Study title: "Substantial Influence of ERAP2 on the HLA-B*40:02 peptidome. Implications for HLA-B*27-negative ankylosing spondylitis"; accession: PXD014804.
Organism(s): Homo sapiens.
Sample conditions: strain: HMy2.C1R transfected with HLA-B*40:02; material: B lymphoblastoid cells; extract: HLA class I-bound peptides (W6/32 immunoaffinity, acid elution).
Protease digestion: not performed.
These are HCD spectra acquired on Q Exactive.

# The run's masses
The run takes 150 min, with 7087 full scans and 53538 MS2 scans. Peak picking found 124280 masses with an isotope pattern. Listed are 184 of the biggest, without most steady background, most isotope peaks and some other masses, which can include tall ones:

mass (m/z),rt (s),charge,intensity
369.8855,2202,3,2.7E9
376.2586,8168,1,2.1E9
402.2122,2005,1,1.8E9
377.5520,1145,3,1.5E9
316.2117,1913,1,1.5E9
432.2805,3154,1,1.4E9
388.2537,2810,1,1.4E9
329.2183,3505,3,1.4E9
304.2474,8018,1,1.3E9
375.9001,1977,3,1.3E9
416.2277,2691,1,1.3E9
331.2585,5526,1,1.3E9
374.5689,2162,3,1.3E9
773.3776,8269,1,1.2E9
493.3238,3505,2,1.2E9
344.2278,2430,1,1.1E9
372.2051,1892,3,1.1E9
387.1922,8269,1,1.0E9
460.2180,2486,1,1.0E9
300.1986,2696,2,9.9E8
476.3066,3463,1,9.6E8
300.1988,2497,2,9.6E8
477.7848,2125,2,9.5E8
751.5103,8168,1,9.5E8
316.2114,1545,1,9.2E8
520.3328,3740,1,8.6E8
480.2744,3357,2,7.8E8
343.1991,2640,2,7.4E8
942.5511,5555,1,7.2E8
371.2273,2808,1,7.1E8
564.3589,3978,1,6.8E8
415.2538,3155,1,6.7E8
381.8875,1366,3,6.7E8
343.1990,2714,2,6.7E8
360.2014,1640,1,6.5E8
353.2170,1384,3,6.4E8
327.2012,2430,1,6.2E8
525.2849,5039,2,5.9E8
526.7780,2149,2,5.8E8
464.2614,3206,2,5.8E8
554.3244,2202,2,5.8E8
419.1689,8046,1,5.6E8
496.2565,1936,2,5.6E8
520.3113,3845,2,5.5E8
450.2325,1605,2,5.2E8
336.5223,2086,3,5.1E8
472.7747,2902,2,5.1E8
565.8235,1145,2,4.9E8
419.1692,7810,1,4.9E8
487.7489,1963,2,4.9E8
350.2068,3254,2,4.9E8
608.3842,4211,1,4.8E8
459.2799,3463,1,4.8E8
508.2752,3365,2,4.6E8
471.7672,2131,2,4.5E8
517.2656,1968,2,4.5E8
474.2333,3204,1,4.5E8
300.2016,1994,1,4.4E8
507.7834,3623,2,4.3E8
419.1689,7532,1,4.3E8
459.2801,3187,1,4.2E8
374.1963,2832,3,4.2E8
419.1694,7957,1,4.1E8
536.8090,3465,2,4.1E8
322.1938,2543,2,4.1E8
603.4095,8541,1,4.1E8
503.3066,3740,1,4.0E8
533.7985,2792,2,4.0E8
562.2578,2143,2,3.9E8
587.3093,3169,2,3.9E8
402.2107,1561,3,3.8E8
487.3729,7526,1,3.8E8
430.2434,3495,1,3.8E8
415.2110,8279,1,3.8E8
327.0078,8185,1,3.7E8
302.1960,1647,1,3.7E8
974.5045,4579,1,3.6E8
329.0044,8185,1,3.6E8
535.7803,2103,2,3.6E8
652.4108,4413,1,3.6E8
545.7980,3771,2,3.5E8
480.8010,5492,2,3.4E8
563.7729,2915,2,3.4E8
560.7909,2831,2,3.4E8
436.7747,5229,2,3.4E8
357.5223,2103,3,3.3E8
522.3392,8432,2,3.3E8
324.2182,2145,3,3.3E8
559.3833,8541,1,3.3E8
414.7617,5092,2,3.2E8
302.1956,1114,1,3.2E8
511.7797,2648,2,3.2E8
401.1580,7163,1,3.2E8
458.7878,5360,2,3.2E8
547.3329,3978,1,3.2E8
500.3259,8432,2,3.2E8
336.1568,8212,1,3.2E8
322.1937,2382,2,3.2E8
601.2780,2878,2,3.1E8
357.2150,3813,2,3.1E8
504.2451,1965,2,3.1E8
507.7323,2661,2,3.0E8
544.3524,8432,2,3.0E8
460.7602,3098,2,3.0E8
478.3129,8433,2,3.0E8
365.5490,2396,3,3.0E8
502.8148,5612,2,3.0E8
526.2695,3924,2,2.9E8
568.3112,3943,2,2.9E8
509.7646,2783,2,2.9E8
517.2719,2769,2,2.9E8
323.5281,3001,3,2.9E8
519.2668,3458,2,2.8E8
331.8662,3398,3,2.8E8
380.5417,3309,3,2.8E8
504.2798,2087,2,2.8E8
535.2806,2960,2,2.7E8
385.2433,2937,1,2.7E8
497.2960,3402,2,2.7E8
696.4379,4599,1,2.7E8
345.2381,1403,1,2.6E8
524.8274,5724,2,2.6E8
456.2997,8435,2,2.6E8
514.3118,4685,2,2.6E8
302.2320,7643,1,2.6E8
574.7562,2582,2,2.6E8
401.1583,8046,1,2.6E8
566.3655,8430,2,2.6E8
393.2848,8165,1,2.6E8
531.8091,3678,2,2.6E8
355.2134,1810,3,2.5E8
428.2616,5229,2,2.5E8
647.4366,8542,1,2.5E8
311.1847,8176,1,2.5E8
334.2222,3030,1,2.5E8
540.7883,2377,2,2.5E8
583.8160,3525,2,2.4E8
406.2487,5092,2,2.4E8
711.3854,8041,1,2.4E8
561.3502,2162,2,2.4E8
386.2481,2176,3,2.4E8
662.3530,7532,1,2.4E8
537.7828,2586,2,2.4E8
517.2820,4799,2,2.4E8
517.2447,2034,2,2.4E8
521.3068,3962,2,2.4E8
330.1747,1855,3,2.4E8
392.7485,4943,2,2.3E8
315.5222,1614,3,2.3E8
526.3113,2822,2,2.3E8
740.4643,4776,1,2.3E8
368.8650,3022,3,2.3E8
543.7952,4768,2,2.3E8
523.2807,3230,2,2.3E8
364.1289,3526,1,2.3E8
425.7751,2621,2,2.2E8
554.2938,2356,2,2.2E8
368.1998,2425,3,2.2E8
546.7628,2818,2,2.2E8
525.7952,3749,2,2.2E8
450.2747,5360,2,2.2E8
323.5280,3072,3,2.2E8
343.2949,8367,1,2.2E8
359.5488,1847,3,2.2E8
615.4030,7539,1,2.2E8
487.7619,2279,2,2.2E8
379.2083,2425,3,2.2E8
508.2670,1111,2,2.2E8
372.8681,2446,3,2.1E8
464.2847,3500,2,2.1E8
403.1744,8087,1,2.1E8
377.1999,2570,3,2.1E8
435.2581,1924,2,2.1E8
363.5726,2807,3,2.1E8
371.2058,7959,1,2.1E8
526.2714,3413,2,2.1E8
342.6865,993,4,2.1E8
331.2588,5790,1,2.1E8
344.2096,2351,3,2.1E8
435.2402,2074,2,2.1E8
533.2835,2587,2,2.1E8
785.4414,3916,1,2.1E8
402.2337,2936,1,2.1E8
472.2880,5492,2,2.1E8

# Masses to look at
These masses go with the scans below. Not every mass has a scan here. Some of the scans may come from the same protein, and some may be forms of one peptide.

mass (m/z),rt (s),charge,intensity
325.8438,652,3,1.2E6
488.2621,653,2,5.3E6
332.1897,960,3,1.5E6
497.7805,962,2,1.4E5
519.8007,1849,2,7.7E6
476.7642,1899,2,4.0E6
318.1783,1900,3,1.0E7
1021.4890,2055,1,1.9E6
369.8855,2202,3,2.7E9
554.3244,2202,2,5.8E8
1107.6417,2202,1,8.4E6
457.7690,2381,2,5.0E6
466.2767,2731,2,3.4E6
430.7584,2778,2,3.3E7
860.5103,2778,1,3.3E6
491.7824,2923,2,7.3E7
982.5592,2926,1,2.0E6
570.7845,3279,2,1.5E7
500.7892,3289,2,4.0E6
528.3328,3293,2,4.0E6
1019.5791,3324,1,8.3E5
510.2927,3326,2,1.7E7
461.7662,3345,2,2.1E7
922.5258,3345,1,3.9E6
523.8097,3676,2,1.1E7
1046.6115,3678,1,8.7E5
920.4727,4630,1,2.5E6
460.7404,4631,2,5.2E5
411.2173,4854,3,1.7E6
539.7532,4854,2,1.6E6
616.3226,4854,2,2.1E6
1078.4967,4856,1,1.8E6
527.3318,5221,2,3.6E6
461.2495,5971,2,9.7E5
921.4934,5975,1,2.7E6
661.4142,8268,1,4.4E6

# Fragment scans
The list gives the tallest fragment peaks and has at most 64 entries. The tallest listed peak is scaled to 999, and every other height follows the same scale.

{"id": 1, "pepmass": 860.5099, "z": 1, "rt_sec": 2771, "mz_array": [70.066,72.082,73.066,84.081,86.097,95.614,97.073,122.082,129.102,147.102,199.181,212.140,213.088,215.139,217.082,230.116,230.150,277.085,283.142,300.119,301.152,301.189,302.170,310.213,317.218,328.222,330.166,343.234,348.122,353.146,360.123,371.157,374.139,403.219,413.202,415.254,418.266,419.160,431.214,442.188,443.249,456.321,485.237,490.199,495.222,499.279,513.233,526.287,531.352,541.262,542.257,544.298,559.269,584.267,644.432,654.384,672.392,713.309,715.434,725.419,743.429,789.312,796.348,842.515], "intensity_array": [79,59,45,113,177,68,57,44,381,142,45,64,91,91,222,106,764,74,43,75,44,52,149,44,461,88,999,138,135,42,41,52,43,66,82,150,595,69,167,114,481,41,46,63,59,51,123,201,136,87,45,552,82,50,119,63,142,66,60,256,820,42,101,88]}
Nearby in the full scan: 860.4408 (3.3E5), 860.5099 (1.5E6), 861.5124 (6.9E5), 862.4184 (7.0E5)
What it could be:
  SELITKAV (almost certain)
Source protein: Histone H1.4 (H1-4, P10412) (or a close relative)
Fragment ions: {"317.218": "y3", "418.266": "y4", "531.352": "y5", "644.432": "y6", "217.082": "b2", "330.166": "b3", "443.249": "b4", "544.298": "b5", "672.392": "b6", "743.429": "b7", "526.287": "b5-H2O", "654.384": "b6-H2O", "725.419": "b7-H2O", "302.170": "a3", "415.254": "a4", "715.434": "a7", "212.140": "int(TK-H2O)", "215.139": "int(IT)", "230.150": "int(TK)", "301.189": "int(TKA)", "310.213": "int(LIT-H2O)", "328.222": "int(LIT)", "343.234": "int(ITK)", "456.321": "int(LITK)", "72.082": "immonium V", "84.081": "immonium K-NH3", "86.097": "immonium L/I"}

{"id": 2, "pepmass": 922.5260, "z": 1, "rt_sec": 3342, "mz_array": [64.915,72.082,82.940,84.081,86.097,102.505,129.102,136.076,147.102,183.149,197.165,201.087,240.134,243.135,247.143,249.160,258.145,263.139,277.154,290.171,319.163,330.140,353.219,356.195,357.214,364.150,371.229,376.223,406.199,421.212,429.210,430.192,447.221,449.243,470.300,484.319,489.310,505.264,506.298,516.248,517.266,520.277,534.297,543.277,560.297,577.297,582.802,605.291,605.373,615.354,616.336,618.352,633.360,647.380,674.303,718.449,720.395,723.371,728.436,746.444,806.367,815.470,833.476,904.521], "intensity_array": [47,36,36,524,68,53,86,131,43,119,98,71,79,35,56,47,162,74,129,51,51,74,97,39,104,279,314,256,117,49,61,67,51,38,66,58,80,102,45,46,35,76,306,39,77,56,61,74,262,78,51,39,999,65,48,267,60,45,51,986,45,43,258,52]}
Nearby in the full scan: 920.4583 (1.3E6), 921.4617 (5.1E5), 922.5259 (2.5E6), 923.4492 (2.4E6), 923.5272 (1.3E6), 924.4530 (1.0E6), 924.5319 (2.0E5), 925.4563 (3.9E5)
What it could be:
  KEIYVISA (almost certain)
Source protein: ATP synthase peripheral stalk subunit b, mitochondrial (ATP5PB, P24539)
Fragment ions: {"290.171": "y3", "258.145": "b2", "371.229": "b3", "534.297": "b4", "633.360": "b5", "746.444": "b6", "833.476": "b7", "647.380": "y6-H2O", "517.266": "b4-NH3", "615.354": "b5-H2O", "616.336": "b5-NH3", "728.436": "b6-H2O", "815.470": "b7-H2O", "506.298": "a4", "718.449": "a6", "904.521": "p-H2O", "243.135": "int(EI)", "249.160": "int(IY-CO)", "263.139": "int(YV)", "277.154": "int(IY)", "376.223": "int(IYV)", "406.199": "int(EIY)", "489.310": "int(IYVI)", "505.264": "int(EIYV)", "72.082": "immonium V", "84.081": "immonium K-NH3", "86.097": "immonium L/I", "136.076": "immonium Y"}
Probably co-isolated: AEYLGANSV, charge 1, m/z 923.45; its peaks: b2 201.087, y3 319.163, b3 364.150, y5 447.221, b6 605.291, y7 723.371, b8 806.367

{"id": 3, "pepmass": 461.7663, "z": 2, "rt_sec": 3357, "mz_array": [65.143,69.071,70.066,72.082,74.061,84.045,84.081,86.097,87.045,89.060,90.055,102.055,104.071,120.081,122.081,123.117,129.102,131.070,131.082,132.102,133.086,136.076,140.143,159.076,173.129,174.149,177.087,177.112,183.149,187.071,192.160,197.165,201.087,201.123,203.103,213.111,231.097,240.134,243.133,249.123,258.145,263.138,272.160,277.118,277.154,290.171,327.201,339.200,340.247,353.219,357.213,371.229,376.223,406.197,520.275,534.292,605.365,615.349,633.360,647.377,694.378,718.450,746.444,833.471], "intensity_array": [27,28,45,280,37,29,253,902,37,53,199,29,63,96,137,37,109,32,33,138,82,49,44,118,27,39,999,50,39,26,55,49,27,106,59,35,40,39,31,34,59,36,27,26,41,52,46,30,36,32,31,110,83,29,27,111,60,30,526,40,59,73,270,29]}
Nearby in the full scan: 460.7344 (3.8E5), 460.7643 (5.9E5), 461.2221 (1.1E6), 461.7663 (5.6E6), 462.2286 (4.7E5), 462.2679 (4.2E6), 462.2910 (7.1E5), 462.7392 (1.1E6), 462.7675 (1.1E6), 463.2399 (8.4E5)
Same neutral mass as scan 2, in a different charge state and at about the same time. Shared peaks include scan 2's b2, b3, b4, b5, b6, b7 and y3.
What it could be:
  KEIYVISA (almost certain)
Source protein: ATP synthase peripheral stalk subunit b, mitochondrial (ATP5PB, P24539)
Fragment ions: {"90.055": "y1", "177.087": "y2", "290.171": "y3", "258.145": "b2", "371.229": "b3", "534.292": "b4", "633.360": "b5", "746.444": "b6", "833.471": "b7", "159.076": "y2-H2O", "272.160": "y3-H2O", "647.377": "y6-H2O", "240.134": "b2-H2O", "353.219": "b3-H2O", "615.349": "b5-H2O", "605.365": "a5", "718.450": "a6", "173.129": "int(IS-CO)", "201.123": "int(IS)", "243.133": "int(EI)", "263.138": "int(YV)", "277.154": "int(IY)", "376.223": "int(IYV)", "406.197": "int(EIY)", "72.082": "immonium V", "84.045": "immonium E-H2O", "84.081": "immonium K-NH3", "86.097": "immonium L/I", "102.055": "immonium E", "136.076": "immonium Y"}

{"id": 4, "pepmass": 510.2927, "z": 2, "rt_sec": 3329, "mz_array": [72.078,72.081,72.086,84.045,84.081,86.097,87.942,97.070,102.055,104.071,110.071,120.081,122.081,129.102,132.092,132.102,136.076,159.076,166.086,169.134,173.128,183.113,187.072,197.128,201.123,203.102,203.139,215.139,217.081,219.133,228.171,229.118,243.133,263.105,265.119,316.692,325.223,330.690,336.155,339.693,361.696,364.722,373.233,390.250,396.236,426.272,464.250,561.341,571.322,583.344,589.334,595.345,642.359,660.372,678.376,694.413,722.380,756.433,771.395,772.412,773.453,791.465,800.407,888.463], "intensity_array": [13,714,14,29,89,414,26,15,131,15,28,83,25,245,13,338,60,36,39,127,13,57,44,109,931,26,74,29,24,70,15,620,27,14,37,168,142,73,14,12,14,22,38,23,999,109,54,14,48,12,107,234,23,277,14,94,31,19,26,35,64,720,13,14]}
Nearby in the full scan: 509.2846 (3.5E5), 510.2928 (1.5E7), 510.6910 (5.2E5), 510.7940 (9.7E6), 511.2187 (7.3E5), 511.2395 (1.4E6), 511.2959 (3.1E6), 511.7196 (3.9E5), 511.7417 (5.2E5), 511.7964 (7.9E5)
What it could be:
  VEPVKTYAL (almost certain)
Source protein: N-acetylgalactosamine kinase (GALK2, Q01415)
Fragment ions: {"132.102": "y1", "203.139": "y2", "595.345": "y5", "694.413": "y6", "791.465": "y7", "396.236": "y7^2", "229.118": "b2", "773.453": "y7-H2O", "201.123": "a2", "169.134": "int(PV-CO)", "197.128": "int(PV)", "228.171": "int(VK)", "265.119": "int(TY)", "325.223": "int(PVK)", "336.155": "int(TYA)", "426.272": "int(PVKT)", "464.250": "int(KTYA)", "589.334": "int(PVKTY)", "660.372": "int(PVKTYA)", "72.081": "immonium V", "84.045": "immonium E-H2O", "84.081": "immonium K-NH3", "86.097": "immonium L/I", "102.055": "immonium E", "136.076": "immonium Y"}

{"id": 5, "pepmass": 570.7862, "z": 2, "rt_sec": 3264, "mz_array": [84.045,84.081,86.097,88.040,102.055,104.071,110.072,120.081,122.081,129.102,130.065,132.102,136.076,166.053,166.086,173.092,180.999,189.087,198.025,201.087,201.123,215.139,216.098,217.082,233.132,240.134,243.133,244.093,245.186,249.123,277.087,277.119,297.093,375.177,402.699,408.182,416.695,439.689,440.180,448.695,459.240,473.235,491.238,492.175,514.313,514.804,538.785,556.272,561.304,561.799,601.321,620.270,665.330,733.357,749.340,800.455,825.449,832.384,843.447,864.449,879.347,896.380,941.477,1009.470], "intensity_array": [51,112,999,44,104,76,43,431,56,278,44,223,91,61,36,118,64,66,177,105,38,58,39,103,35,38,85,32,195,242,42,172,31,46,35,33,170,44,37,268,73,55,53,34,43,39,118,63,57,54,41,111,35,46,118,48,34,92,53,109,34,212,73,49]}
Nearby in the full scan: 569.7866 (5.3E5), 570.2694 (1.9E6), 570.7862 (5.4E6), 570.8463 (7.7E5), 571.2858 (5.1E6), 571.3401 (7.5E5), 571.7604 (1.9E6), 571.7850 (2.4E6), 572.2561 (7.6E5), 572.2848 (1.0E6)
What it could be:
  FEKTNEM[+15.9949]LL (almost certain)
Source protein: KxDL motif-containing protein 1 (KXD1, Q9BQD3)
Fragment ions: {"132.102": "y1", "245.186": "y2", "864.449": "y7", "277.119": "b2", "749.340": "b6", "375.177": "b6^2", "896.380": "b7", "448.695": "b7^2", "1009.470": "b8", "800.455": "y7-CH4SO", "832.384": "b7-CH4SO", "439.689": "b7-H2O^2", "440.180": "b7-NH3^2", "249.123": "a2", "538.785": "p-CH4SO^2", "216.098": "int(TN)", "244.093": "int(NE)", "277.087": "int(EM[+15.9949])", "473.235": "int(EKTN)", "492.175": "int(TNEM[+15.9949])", "84.045": "immonium E-H2O", "84.081": "immonium K-NH3", "86.097": "immonium L/I", "102.055": "immonium E", "120.081": "immonium F"}

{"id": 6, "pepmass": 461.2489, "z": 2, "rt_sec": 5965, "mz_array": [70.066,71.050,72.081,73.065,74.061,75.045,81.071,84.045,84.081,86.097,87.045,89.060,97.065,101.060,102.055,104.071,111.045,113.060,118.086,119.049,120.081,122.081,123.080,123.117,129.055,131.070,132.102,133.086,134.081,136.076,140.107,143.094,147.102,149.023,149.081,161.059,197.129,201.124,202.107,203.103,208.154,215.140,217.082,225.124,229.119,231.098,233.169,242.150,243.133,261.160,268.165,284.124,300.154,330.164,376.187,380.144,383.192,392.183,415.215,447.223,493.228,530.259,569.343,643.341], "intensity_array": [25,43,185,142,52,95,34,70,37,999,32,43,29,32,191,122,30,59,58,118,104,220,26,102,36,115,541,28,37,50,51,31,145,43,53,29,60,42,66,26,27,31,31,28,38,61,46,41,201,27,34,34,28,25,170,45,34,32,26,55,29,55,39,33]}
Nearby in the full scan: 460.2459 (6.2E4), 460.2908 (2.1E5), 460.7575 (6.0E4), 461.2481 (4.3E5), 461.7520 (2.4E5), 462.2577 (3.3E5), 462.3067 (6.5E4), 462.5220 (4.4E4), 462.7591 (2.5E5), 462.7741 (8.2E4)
What it could be:
  LEGFLETL (highly likely)
Source protein: Sorting nexin-13 (SNX13, Q9Y5W8)
Fragment ions: {"132.102": "y1", "243.133": "b2", "300.154": "b3", "447.223": "b4", "225.124": "b2-H2O", "215.140": "a2", "74.061": "immonium T", "84.045": "immonium E-H2O", "86.097": "immonium L/I", "102.055": "immonium E", "120.081": "immonium F"}

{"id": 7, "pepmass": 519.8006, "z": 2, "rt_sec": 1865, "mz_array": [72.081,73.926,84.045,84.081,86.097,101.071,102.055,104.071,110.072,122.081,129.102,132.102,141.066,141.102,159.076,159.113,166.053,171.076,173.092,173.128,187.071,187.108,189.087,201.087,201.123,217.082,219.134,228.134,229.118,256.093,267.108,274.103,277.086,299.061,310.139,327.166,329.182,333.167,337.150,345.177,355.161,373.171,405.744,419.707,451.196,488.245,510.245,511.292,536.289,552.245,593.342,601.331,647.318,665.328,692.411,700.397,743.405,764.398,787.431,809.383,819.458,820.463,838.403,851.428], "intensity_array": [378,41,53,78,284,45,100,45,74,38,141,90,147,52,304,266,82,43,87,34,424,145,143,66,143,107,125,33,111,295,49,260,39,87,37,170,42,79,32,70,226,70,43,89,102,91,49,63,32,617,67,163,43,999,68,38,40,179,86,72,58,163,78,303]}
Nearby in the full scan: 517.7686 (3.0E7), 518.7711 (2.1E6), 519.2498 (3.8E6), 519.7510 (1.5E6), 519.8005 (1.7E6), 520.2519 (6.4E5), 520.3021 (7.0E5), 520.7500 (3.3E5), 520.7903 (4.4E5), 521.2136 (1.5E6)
What it could be:
  VEKHVVQSI (almost certain)
Source protein: ATP synthase peripheral stalk subunit b, mitochondrial (ATP5PB, P24539)
Fragment ions: {"132.102": "y1", "219.134": "y2", "405.744": "y7^2", "229.118": "b2", "593.342": "b5", "692.411": "b6", "820.463": "b7", "329.182": "y3-H2O", "201.123": "a2", "511.292": "p-NH3^2", "72.081": "immonium V", "84.045": "immonium E-H2O", "84.081": "immonium K-NH3", "86.097": "immonium L/I", "101.071": "immonium Q", "102.055": "immonium E", "110.072": "immonium H"}
Probably co-isolated: GESVITREM[+15.9949], charge 2, m/z 519.25; its peaks: y1 166.053, b2 187.071, b3 274.103, b4 373.171, y3 451.196, y4 552.245, y5 665.328, b7 743.405, y6 764.398, y7 851.428

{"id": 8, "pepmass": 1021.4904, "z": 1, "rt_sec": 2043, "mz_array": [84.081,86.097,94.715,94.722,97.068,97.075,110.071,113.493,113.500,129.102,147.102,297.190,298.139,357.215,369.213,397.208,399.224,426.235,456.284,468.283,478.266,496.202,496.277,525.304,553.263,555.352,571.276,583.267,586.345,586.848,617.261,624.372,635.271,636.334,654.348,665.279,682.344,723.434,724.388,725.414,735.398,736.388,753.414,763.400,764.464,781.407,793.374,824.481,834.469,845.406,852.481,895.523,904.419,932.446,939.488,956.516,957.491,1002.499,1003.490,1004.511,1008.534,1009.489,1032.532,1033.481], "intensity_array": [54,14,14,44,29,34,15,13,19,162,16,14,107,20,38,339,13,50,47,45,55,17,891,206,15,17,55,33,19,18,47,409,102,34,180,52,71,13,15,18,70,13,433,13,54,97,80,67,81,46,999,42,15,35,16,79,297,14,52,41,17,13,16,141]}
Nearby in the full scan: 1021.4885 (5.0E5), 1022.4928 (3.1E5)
What it could be:
  KEM[+15.9949]ETPLSA (highly likely)
Source protein: BAG family molecular chaperone regulator 1 (BAG1, Q99933)
Fragment ions: {"635.271": "b5", "845.406": "b7", "932.446": "b8", "369.213": "y4-H2O", "571.276": "b5-CH4SO", "617.261": "b5-H2O", "781.407": "b7-CH4SO", "957.491": "p-CH4SO", "1003.490": "p-H2O", "84.081": "immonium K-NH3", "86.097": "immonium L/I"}

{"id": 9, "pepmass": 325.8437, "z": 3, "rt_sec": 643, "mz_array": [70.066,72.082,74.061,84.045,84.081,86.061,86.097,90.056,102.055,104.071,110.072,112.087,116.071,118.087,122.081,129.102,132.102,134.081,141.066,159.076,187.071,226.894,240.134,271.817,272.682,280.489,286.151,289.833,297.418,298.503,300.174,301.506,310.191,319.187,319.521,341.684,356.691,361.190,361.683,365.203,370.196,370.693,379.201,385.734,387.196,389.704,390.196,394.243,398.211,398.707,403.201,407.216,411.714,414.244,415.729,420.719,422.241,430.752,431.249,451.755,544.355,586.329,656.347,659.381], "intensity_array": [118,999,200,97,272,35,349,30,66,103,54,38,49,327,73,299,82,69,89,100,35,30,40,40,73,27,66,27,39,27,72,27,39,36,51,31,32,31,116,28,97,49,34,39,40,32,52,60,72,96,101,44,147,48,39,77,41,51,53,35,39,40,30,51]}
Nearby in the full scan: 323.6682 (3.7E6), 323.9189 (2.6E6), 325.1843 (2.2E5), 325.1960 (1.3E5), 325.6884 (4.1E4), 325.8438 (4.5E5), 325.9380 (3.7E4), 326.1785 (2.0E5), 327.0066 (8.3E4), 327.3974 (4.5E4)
What it could be:
  REKANGTTV (highly likely)
Source protein: Ribosomal protein uL24-like (RPL26L1, Q9UNX3) (or a close relative)
Fragment ions: {"118.087": "y1", "286.151": "b2", "414.244": "b3", "656.347": "b6", "379.201": "b7^2", "370.196": "b7-H2O^2", "370.693": "b7-NH3^2", "420.719": "b8-H2O^2", "72.082": "immonium V", "74.061": "immonium T", "84.045": "immonium E-H2O", "84.081": "immonium K-NH3", "102.055": "immonium E", "112.087": "immonium R-NH3"}

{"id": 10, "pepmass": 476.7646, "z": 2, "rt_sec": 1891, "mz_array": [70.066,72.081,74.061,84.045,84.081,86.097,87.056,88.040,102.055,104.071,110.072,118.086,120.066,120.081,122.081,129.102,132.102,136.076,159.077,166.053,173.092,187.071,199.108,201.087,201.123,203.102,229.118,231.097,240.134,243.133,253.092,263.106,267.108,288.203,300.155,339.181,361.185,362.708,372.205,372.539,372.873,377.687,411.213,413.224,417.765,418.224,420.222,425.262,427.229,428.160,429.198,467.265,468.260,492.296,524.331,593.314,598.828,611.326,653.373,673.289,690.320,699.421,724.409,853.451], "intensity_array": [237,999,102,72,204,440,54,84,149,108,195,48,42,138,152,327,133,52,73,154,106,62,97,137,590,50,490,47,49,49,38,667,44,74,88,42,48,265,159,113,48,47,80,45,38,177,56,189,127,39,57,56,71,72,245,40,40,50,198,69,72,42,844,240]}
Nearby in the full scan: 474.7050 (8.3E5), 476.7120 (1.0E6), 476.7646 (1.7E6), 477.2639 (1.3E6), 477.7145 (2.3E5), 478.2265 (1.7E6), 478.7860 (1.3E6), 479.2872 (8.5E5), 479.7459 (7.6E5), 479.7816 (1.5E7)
What it could be:
  VEAEVHRL (almost certain)
Source protein: 5'-AMP-activated protein kinase subunit gamma-1 (PRKAG1, P54619)
Fragment ions: {"132.102": "y1", "288.203": "y2", "425.262": "y3", "524.331": "y4", "653.373": "y5", "724.409": "y6", "362.708": "y6^2", "853.451": "y7", "427.229": "y7^2", "229.118": "b2", "300.155": "b3", "429.198": "b4", "411.213": "b7^2", "418.224": "y7-H2O^2", "201.123": "a2", "173.092": "int(EA-CO)", "201.087": "int(EA)", "72.081": "immonium V", "84.045": "immonium E-H2O", "86.097": "immonium L/I", "102.055": "immonium E", "110.072": "immonium H"}

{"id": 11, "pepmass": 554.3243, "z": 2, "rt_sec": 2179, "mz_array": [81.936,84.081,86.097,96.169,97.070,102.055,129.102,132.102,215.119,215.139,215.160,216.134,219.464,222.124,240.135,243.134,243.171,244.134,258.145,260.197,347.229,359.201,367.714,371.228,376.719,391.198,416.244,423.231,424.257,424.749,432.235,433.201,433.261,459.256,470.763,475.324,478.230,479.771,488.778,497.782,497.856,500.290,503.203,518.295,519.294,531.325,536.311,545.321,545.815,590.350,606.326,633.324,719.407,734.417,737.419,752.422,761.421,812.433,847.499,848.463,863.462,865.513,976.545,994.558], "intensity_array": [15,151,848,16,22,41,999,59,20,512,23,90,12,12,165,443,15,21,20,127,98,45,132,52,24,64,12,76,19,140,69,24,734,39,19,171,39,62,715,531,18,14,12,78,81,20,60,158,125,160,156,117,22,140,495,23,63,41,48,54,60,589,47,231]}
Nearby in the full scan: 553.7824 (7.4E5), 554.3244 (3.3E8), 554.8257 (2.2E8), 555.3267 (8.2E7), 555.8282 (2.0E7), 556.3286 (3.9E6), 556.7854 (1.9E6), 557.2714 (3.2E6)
What it could be:
  IEKFDKSKL (almost certain)
Source protein: Thymosin beta-4 (TMSB4X, P62328) (or a close relative)
Fragment ions: {"132.102": "y1", "260.197": "y2", "347.229": "y3", "475.324": "y4", "590.350": "y5", "737.419": "y6", "865.513": "y7", "433.261": "y7^2", "994.558": "y8", "497.782": "y8^2", "243.134": "b2", "371.228": "b3", "518.295": "b4", "633.324": "b5", "761.421": "b6", "976.545": "b8", "488.778": "b8^2", "243.171": "y2-NH3", "719.407": "y6-H2O", "847.499": "y7-H2O", "424.257": "y7-H2O^2", "424.749": "y7-NH3^2", "500.290": "b4-H2O", "479.771": "b8-H2O^2", "215.139": "a2", "545.321": "p-H2O^2", "545.815": "p-NH3^2", "216.134": "int(KS)", "240.135": "int(EK-H2O)", "258.145": "int(EK)", "391.198": "int(KFD)", "459.256": "int(DKSK)", "478.230": "int(FDKS)", "519.294": "int(KFDK)", "84.081": "immonium K-NH3", "86.097": "immonium L/I", "102.055": "immonium E"}

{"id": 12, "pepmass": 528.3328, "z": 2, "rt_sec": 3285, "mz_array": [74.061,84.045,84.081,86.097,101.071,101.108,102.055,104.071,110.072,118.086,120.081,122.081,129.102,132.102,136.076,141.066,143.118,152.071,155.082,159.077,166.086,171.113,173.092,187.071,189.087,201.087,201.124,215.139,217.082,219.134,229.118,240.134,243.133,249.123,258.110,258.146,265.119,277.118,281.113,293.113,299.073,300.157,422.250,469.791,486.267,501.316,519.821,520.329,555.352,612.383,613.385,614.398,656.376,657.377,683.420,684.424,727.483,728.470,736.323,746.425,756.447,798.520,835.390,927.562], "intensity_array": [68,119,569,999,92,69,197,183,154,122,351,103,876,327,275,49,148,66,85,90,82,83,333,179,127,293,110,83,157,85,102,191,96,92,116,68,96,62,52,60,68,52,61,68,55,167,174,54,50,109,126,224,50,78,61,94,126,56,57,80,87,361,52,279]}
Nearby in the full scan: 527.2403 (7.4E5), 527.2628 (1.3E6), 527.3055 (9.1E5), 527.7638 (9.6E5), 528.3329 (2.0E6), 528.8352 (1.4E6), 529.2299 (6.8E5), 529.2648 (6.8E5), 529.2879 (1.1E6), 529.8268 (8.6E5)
What it could be:
  KEALLGRVAV (highly likely)
  KEAIIRINV (less likely)
More than one sequence is compatible with the scan.
Source protein: Rho GDP-dissociation inhibitor 1 (ARHGDIA, P52565)
Fragment ions (top candidate): {"118.086": "y1", "501.316": "y5", "614.398": "y6", "727.483": "y7", "798.520": "y8", "927.562": "y9", "258.146": "b2", "555.352": "b5", "469.791": "b9^2", "171.113": "y2-H2O", "240.134": "b2-H2O", "101.108": "a1", "519.821": "p-NH3^2", "84.045": "immonium E-H2O", "84.081": "immonium K-NH3", "86.097": "immonium L/I", "102.055": "immonium E"}

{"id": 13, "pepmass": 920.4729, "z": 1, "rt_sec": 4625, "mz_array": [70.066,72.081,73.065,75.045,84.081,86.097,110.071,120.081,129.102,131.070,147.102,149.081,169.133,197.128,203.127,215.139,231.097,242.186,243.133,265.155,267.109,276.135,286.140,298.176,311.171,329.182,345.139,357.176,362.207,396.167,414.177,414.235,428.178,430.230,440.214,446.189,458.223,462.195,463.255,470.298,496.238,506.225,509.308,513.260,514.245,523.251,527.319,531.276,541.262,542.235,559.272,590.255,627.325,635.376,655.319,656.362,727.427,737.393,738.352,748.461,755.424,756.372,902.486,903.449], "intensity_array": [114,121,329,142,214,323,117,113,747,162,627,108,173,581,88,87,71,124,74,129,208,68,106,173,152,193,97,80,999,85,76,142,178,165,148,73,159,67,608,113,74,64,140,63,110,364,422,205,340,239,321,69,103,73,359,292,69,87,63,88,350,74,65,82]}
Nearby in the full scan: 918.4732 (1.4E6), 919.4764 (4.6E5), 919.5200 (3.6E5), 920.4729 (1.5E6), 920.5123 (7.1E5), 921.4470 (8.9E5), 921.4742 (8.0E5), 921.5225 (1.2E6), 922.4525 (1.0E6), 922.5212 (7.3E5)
What it could be:
  TEGGITPVF (almost certain)
Source protein: Sedoheptulokinase (SHPK, Q9UHJ6)
Fragment ions: {"265.155": "y2", "362.207": "y3", "463.255": "y4", "231.097": "b2", "345.139": "b4", "458.223": "b5", "559.272": "b6", "440.214": "b5-H2O", "541.262": "b6-H2O", "430.230": "a5", "531.276": "a6", "903.449": "p-NH3", "298.176": "int(TPV)", "329.182": "int(GGIT)", "357.176": "int(EGGI)", "70.066": "immonium P", "72.081": "immonium V", "86.097": "immonium L/I", "120.081": "immonium F"}
Probably co-isolated: HEFGAITF, charge 1, m/z 921.45; its peaks: b2 267.109, b3 414.177, b5 542.235, b6 655.319, b7 756.372

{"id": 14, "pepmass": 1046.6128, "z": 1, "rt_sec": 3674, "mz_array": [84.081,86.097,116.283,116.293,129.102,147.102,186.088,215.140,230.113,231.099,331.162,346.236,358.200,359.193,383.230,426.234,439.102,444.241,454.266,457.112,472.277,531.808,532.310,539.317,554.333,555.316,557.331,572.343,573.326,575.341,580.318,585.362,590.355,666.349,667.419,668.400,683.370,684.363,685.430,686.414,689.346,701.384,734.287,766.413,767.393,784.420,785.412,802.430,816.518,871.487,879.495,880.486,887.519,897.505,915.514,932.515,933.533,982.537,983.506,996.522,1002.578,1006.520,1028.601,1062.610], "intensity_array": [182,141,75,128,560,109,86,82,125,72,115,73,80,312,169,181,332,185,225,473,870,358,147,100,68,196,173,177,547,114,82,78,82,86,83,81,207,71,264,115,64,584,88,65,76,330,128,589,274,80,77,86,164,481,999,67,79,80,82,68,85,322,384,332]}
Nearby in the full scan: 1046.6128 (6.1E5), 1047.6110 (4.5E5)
What it could be:
  TEKITQTLL (almost certain)
Source protein: Transmembrane protein 161B (TMEM161B, Q8NDZ6)
Fragment ions: {"346.236": "y3", "575.341": "y5", "816.518": "y7", "231.099": "b2", "359.193": "b3", "472.277": "b4", "573.326": "b5", "701.384": "b6", "802.430": "b7", "915.514": "b8", "557.331": "y5-H2O", "454.266": "b4-H2O", "555.316": "b5-H2O", "683.370": "b6-H2O", "684.363": "b6-NH3", "784.420": "b7-H2O", "785.412": "b7-NH3", "897.505": "b8-H2O", "887.519": "a8", "1028.601": "p-H2O", "215.140": "int(IT)", "230.113": "int(TQ)", "331.162": "int(TQT)", "84.081": "immonium K-NH3", "86.097": "immonium L/I"}

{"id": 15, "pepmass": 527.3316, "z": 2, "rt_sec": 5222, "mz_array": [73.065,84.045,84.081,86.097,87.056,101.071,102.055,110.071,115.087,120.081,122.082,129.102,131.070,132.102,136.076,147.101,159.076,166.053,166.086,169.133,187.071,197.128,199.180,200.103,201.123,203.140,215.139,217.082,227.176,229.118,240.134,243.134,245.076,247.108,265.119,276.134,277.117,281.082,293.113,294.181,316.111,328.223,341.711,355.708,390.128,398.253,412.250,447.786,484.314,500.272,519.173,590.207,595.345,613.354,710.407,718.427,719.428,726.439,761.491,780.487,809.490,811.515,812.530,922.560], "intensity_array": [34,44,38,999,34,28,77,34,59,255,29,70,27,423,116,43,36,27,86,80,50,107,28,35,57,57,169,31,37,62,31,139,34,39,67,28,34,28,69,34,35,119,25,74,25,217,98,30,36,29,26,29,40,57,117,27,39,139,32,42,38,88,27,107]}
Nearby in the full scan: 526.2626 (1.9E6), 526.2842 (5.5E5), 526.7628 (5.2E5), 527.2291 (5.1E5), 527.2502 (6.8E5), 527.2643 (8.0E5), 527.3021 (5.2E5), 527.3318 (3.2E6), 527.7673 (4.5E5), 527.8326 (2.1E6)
What it could be:
  LEEKLLPVL (almost certain)
Source protein: Metaxin-1 (MTX1, Q13505)
Fragment ions: {"132.102": "y1", "328.223": "y3", "243.134": "b2", "500.272": "b4", "613.354": "b5", "726.439": "b6", "412.250": "b7^2", "922.560": "b8", "595.345": "b5-H2O", "215.139": "a2", "169.133": "int(PV-CO)", "197.128": "int(PV)", "199.180": "int(LL-CO)", "227.176": "int(LL)", "484.314": "int(EKLL)", "84.045": "immonium E-H2O", "84.081": "immonium K-NH3", "86.097": "immonium L/I", "102.055": "immonium E"}

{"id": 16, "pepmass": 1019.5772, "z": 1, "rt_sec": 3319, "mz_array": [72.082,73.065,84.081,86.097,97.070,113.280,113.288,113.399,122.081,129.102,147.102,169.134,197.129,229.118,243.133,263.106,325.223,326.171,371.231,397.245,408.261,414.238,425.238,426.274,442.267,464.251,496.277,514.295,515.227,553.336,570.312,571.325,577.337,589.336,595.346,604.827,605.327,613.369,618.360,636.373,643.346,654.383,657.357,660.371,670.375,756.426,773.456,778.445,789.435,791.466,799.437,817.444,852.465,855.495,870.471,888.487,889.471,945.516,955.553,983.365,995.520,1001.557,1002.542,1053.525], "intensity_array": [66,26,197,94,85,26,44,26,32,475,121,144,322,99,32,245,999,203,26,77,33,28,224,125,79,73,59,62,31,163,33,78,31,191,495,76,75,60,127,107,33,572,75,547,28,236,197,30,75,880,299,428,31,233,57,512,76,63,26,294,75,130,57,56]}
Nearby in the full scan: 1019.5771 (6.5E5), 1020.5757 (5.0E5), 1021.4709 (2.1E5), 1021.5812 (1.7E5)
The same neutral mass as scan 4, at another charge and at about the same time. Recurring here: scan 4's b2, y5 and y7.
What it could be:
  VEPVKTYAL (almost certain)
Source protein: N-acetylgalactosamine kinase (GALK2, Q01415)
Fragment ions: {"595.346": "y5", "791.466": "y7", "229.118": "b2", "326.171": "b3", "425.238": "b4", "553.336": "b5", "654.383": "b6", "817.444": "b7", "888.487": "b8", "577.337": "y5-H2O", "773.456": "y7-H2O", "636.373": "b6-H2O", "799.437": "b7-H2O", "870.471": "b8-H2O", "397.245": "a4", "1001.557": "p-H2O", "1002.542": "p-NH3", "169.134": "int(PV-CO)", "197.129": "int(PV)", "325.223": "int(PVK)", "426.274": "int(PVKT)", "464.251": "int(KTYA)", "589.336": "int(PVKTY)", "660.371": "int(PVKTYA)", "72.082": "immonium V", "84.081": "immonium K-NH3", "86.097": "immonium L/I"}
Probably co-isolated: IEKASQVVF, charge 1, m/z 1020.58; its peaks: b2 243.133, b3 371.231, b4 442.267, b6 657.357, b7 756.426, y7 778.445, b8 855.495

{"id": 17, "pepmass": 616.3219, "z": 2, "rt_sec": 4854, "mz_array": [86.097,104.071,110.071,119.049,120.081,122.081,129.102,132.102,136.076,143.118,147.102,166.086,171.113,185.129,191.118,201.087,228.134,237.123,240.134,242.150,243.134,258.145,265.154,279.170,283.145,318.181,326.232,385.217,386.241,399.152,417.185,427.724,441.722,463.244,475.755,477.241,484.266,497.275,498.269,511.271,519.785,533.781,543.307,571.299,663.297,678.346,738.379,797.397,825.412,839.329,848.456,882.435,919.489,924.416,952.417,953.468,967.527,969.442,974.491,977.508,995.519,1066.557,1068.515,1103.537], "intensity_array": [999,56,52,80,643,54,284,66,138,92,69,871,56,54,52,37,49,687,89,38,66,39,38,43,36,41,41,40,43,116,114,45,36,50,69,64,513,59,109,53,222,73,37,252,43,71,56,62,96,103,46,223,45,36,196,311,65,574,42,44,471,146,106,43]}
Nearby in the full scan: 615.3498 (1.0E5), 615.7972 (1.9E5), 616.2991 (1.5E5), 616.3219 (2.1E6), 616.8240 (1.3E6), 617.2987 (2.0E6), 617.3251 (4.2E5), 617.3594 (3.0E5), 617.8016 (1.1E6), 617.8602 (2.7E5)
What it could be:
  KEKEYFGIAF (almost certain)
Source protein: FERM domain-containing protein 4A (FRMD4A, Q9P2Q2)
Fragment ions: {"166.086": "y1", "237.123": "y2", "974.491": "y8", "1103.537": "y9", "258.145": "b2", "386.241": "b3", "678.346": "b5", "825.412": "b6", "882.435": "b7", "441.722": "b7^2", "995.519": "b8", "498.269": "b8^2", "1066.557": "b9", "533.781": "b9^2", "240.134": "b2-H2O", "497.275": "b4-H2O", "977.508": "b8-H2O", "967.527": "a8", "143.118": "int(GI-CO)", "171.113": "int(GI)", "185.129": "int(IA)", "242.150": "int(GIA)", "318.181": "int(FGI)", "86.097": "immonium L/I", "120.081": "immonium F", "136.076": "immonium Y"}
Probably co-isolated: REVWPEGDVF, charge 2, m/z 617.30; its peaks: y2 265.154, b3 385.217, b4 571.299, y6 663.297, b6 797.397, b8 969.442, b9 1068.515

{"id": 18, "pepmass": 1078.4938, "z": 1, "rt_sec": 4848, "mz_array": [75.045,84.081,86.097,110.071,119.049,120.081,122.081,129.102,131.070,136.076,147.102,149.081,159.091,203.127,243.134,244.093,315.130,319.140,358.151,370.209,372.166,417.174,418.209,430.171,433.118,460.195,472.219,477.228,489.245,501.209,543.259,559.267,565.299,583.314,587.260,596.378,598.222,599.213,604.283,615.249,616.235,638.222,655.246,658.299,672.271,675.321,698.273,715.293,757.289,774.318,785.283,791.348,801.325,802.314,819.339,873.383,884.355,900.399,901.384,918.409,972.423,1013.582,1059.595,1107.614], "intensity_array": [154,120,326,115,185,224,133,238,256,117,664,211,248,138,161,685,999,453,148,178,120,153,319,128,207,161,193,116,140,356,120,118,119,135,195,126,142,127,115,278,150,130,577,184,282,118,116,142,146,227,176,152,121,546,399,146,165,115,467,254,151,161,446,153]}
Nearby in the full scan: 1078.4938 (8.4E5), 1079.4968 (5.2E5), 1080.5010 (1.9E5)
What it could be:
  NEAWNGFVAA (almost certain)
Source protein: Apolipoprotein L1 (APOL1, O14791)
Fragment ions: {"244.093": "b2", "315.130": "b3", "501.209": "b4", "615.249": "b5", "672.271": "b6", "819.339": "b7", "918.409": "b8", "598.222": "b5-NH3", "655.246": "b6-NH3", "801.325": "b7-H2O", "802.314": "b7-NH3", "900.399": "b8-H2O", "901.384": "b8-NH3", "972.423": "b9-NH3", "587.260": "a5", "791.348": "a7", "319.140": "int(NGF)", "358.151": "int(WNG)", "372.166": "int(AWN)", "418.209": "int(NGFV)", "120.081": "immonium F", "159.091": "immonium W"}

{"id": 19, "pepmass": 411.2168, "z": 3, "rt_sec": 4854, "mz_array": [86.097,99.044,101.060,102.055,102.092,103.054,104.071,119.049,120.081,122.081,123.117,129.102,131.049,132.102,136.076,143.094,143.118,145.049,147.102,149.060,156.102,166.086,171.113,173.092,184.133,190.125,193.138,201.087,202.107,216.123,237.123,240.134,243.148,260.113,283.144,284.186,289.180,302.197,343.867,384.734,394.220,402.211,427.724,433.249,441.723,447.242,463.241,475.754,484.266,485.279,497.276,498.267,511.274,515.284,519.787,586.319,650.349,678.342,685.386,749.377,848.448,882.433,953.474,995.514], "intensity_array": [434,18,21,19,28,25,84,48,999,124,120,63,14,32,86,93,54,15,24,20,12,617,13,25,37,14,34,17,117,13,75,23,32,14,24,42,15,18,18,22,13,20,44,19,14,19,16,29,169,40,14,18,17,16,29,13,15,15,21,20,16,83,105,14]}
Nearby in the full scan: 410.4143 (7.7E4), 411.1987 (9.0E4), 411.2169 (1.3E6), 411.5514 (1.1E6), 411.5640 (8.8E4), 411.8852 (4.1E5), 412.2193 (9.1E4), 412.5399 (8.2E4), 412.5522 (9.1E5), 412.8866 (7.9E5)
Same neutral mass as scan 17, at another charge and at about the same time. Recurring here: scan 17's b5, b7, b7^2, b8, b8^2, y1 and y2.
What it could be:
  KEKEYFGIAF (almost certain)
Source protein: FERM domain-containing protein 4A (FRMD4A, Q9P2Q2)
Fragment ions: {"166.086": "y1", "237.123": "y2", "515.284": "b4", "678.342": "b5", "882.433": "b7", "441.723": "b7^2", "995.514": "b8", "498.267": "b8^2", "240.134": "b2-H2O", "497.276": "b4-H2O", "650.349": "a5", "143.118": "int(GI-CO)", "171.113": "int(GI)", "86.097": "immonium L/I", "102.055": "immonium E", "120.081": "immonium F", "136.076": "immonium Y"}

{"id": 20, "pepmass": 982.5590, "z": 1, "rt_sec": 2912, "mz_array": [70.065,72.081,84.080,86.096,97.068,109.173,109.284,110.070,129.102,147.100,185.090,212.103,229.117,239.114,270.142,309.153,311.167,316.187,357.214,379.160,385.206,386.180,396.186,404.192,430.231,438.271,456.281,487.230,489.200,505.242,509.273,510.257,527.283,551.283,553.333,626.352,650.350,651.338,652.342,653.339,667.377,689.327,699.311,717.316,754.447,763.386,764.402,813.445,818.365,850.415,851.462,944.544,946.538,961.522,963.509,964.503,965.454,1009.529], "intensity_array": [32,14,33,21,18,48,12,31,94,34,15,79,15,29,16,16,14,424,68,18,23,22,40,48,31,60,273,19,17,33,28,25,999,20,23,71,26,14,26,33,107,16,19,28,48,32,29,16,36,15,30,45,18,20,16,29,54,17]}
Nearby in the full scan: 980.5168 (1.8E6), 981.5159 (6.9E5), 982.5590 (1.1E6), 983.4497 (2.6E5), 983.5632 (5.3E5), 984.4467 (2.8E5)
What it could be:
  VEKVPNPSL (almost certain)
Source protein: Mapk-regulated corepressor-interacting protein 1 (MCRIP1, C9JLW8)
Fragment ions: {"316.187": "y3", "430.231": "y4", "527.283": "y5", "626.352": "y6", "754.447": "y7", "229.117": "b2", "357.214": "b3", "456.281": "b4", "553.333": "b5", "667.377": "b6", "851.462": "b8", "509.273": "y5-H2O", "510.257": "y5-NH3", "438.271": "b4-H2O", "650.350": "b6-NH3", "212.103": "int(PN)", "396.186": "int(PNPS)", "70.065": "immonium P", "72.081": "immonium V", "84.080": "immonium K-NH3", "86.096": "immonium L/I"}

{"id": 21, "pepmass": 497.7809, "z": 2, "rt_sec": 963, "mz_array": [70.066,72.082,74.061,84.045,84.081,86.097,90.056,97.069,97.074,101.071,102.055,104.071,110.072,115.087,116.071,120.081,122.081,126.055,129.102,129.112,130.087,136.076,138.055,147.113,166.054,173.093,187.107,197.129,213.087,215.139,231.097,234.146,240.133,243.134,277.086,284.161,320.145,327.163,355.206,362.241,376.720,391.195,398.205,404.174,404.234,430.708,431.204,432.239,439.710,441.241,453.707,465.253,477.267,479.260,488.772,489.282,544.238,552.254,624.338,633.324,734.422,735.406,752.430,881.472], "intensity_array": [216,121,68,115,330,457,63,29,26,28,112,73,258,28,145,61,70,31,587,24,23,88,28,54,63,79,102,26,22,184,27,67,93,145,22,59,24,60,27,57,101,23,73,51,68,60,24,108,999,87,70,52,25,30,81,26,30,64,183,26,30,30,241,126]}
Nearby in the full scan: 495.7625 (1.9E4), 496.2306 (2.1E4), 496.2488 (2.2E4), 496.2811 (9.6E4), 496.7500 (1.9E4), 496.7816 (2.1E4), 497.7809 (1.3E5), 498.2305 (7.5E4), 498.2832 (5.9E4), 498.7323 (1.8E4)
Against scan 11, the neutral mass is about 113.09 Da lighter. Recurring here: that scan's b2 and b5. Moved by the same mass: scan 11's y2 to 147.113 (y1 here), y3 to 234.146 (y2 here), y4 to 362.241 (y3 here), y5 to 477.267 (y4 here), y6 to 624.338 (y5 here).
What it could be:
  IEKFDKSK (almost certain)
Source protein: Thymosin beta-4 (TMSB4X, P62328) (or a close relative)
Fragment ions: {"147.113": "y1", "234.146": "y2", "362.241": "y3", "477.267": "y4", "624.338": "y5", "752.430": "y6", "376.720": "y6^2", "881.472": "y7", "441.241": "y7^2", "243.134": "b2", "633.324": "b5", "129.102": "y1-H2O", "130.087": "y1-NH3", "734.422": "y6-H2O", "735.406": "y6-NH3", "432.239": "y7-H2O^2", "215.139": "a2", "391.195": "int(KFD)", "84.045": "immonium E-H2O", "84.081": "immonium K-NH3", "86.097": "immonium L/I", "102.055": "immonium E", "120.081": "immonium F"}

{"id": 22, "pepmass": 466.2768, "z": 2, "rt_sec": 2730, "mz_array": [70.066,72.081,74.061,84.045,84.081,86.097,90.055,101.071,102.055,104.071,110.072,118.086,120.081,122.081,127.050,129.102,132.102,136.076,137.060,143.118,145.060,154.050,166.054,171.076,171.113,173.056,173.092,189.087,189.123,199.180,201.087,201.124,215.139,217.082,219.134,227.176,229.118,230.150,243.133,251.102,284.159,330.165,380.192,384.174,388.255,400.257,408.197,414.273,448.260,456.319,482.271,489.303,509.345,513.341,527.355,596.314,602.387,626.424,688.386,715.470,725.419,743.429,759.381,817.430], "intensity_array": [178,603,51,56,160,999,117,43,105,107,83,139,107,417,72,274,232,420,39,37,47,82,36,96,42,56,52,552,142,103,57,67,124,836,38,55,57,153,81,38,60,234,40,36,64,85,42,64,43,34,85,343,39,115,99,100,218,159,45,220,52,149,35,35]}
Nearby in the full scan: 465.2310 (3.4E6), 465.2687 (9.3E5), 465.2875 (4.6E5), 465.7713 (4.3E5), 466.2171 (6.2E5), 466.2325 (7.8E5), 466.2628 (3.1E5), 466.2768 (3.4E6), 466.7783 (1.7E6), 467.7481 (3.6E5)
Relative to scan 1, the neutral mass is about 71.04 Da heavier. The peaks in common include scan 1's b2, b3 and b7. Shifted by that mass: that scan's y3 to 388.255 (y4 here), y4 to 489.303 (y5 here), y5 to 602.387 (y6 here), y6 to 715.470 (y7 here).
What it could be:
  SELITKAVA (almost certain)
Source protein: Histone H1.4 (H1-4, P10412) (or a close relative)
Fragment ions: {"90.055": "y1", "189.123": "y2", "388.255": "y4", "489.303": "y5", "602.387": "y6", "715.470": "y7", "217.082": "b2", "330.165": "b3", "743.429": "b7", "171.113": "y2-H2O", "725.419": "b7-H2O", "189.087": "a2", "199.180": "int(LI-CO)", "215.139": "int(IT)", "227.176": "int(LI)", "230.150": "int(TK)", "243.133": "int(EL)", "400.257": "int(TKAV)", "414.273": "int(ITKA)", "456.319": "int(LITK)", "72.081": "immonium V", "74.061": "immonium T", "84.045": "immonium E-H2O", "84.081": "immonium K-NH3", "86.097": "immonium L/I", "102.055": "immonium E"}

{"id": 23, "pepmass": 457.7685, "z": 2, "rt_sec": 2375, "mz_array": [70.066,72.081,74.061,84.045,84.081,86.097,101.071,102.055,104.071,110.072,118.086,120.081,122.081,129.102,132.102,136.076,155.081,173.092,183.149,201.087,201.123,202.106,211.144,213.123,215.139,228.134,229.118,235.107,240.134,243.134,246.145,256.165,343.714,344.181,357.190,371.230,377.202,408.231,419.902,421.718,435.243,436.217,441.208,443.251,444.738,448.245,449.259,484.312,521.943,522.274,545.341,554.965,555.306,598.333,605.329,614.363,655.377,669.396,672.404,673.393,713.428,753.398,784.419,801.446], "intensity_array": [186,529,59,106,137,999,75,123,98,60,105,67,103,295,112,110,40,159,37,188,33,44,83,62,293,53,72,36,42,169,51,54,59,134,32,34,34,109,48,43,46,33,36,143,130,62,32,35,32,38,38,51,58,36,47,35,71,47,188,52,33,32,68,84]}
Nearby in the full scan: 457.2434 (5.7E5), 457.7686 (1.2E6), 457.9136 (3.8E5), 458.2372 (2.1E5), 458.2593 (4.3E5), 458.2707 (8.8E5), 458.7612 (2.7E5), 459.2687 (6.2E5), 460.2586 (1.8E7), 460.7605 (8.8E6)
What it could be:
  LEKIGQQV (almost certain)
Source protein: Origin recognition complex subunit 6 (ORC6, Q9Y5N6)
Fragment ions: {"118.086": "y1", "246.145": "y2", "672.404": "y6", "801.446": "y7", "243.134": "b2", "371.230": "b3", "484.312": "b4", "669.396": "b6", "228.134": "y2-H2O", "229.118": "y2-NH3", "655.377": "y6-NH3", "784.419": "y7-NH3", "215.139": "a2", "449.259": "p-NH3^2", "72.081": "immonium V", "84.045": "immonium E-H2O", "84.081": "immonium K-NH3", "86.097": "immonium L/I", "101.071": "immonium Q", "102.055": "immonium E"}

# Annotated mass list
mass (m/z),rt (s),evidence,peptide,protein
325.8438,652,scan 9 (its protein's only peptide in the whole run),REKANGTTV,RPL26L1 (or a close relative) (rests on one peptide)
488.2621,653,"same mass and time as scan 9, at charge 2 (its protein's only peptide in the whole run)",REKANGTTV,RPL26L1 (or a close relative) (rests on one peptide)
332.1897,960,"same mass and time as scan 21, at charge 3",IEKFDKSK,TMSB4X (or a close relative)
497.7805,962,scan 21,IEKFDKSK,TMSB4X (or a close relative)
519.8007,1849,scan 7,VEKHVVQSI,ATP5PB
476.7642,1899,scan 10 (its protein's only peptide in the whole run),VEAEVHRL,PRKAG1 (rests on one peptide)
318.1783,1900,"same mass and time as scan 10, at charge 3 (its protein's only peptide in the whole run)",VEAEVHRL,PRKAG1 (rests on one peptide)
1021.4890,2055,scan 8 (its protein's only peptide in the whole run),KEM[+15.9949]ETPLSA,BAG1 (rests on one peptide)
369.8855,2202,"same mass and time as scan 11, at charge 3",IEKFDKSKL,TMSB4X (or a close relative)
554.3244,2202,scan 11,IEKFDKSKL,TMSB4X (or a close relative)
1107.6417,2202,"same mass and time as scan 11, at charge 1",IEKFDKSKL,TMSB4X (or a close relative)
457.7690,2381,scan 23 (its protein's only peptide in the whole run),LEKIGQQV,ORC6 (rests on one peptide)
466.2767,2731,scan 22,SELITKAVA,H1-4 (or a close relative)
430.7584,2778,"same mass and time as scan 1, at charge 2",SELITKAV,H1-4 (or a close relative)
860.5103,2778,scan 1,SELITKAV,H1-4 (or a close relative)
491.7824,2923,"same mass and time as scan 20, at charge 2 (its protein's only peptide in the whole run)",VEKVPNPSL,MCRIP1 (rests on one peptide)
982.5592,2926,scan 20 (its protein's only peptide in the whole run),VEKVPNPSL,MCRIP1 (rests on one peptide)
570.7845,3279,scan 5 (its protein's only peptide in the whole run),FEKTNEM[+15.9949]LL,KXD1 (rests on one peptide)
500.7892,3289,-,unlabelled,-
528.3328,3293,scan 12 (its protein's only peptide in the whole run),KEALLGRVAV,ARHGDIA (rests on one peptide)
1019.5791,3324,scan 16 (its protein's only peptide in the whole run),VEPVKTYAL,GALK2 (rests on one peptide)
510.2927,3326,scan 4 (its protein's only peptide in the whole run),VEPVKTYAL,GALK2 (rests on one peptide)
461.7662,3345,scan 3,KEIYVISA,ATP5PB
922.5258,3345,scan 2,KEIYVISA,ATP5PB
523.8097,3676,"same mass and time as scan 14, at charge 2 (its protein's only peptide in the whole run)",TEKITQTLL,TMEM161B (rests on one peptide)
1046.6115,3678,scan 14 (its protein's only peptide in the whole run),TEKITQTLL,TMEM161B (rests on one peptide)
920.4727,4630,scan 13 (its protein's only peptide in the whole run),TEGGITPVF,SHPK (rests on one peptide)
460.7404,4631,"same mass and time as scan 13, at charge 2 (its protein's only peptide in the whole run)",TEGGITPVF,SHPK (rests on one peptide)
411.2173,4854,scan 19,KEKEYFGIAF,FRMD4A
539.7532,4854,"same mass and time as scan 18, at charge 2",NEAWNGFVAA,APOL1
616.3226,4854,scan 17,KEKEYFGIAF,FRMD4A
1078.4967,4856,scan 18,NEAWNGFVAA,APOL1
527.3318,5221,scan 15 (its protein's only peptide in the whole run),LEEKLLPVL,MTX1 (rests on one peptide)
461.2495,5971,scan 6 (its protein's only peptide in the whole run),LEGFLETL,SNX13 (rests on one peptide)
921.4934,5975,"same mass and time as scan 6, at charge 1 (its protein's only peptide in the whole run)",LEGFLETL,SNX13 (rests on one peptide)
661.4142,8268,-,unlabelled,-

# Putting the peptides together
- Scans 1 and 22: 2 peptides of Histone H1.4 (H1-4, P10412). These scans cover residues 41-49 of its 219 residues. Each could also come from a close relative.
- Scans 2, 3 and 7: 2 peptides of ATP synthase peripheral stalk subunit b, mitochondrial (ATP5PB, P24539). These scans cover residues 90-97 and 219-227 of its 256 residues.
- Scans 11 and 21: 2 peptides of Thymosin beta-4 (TMSB4X, P62328). These scans cover residues 10-18 of its 44 residues. Each could also come from a close relative.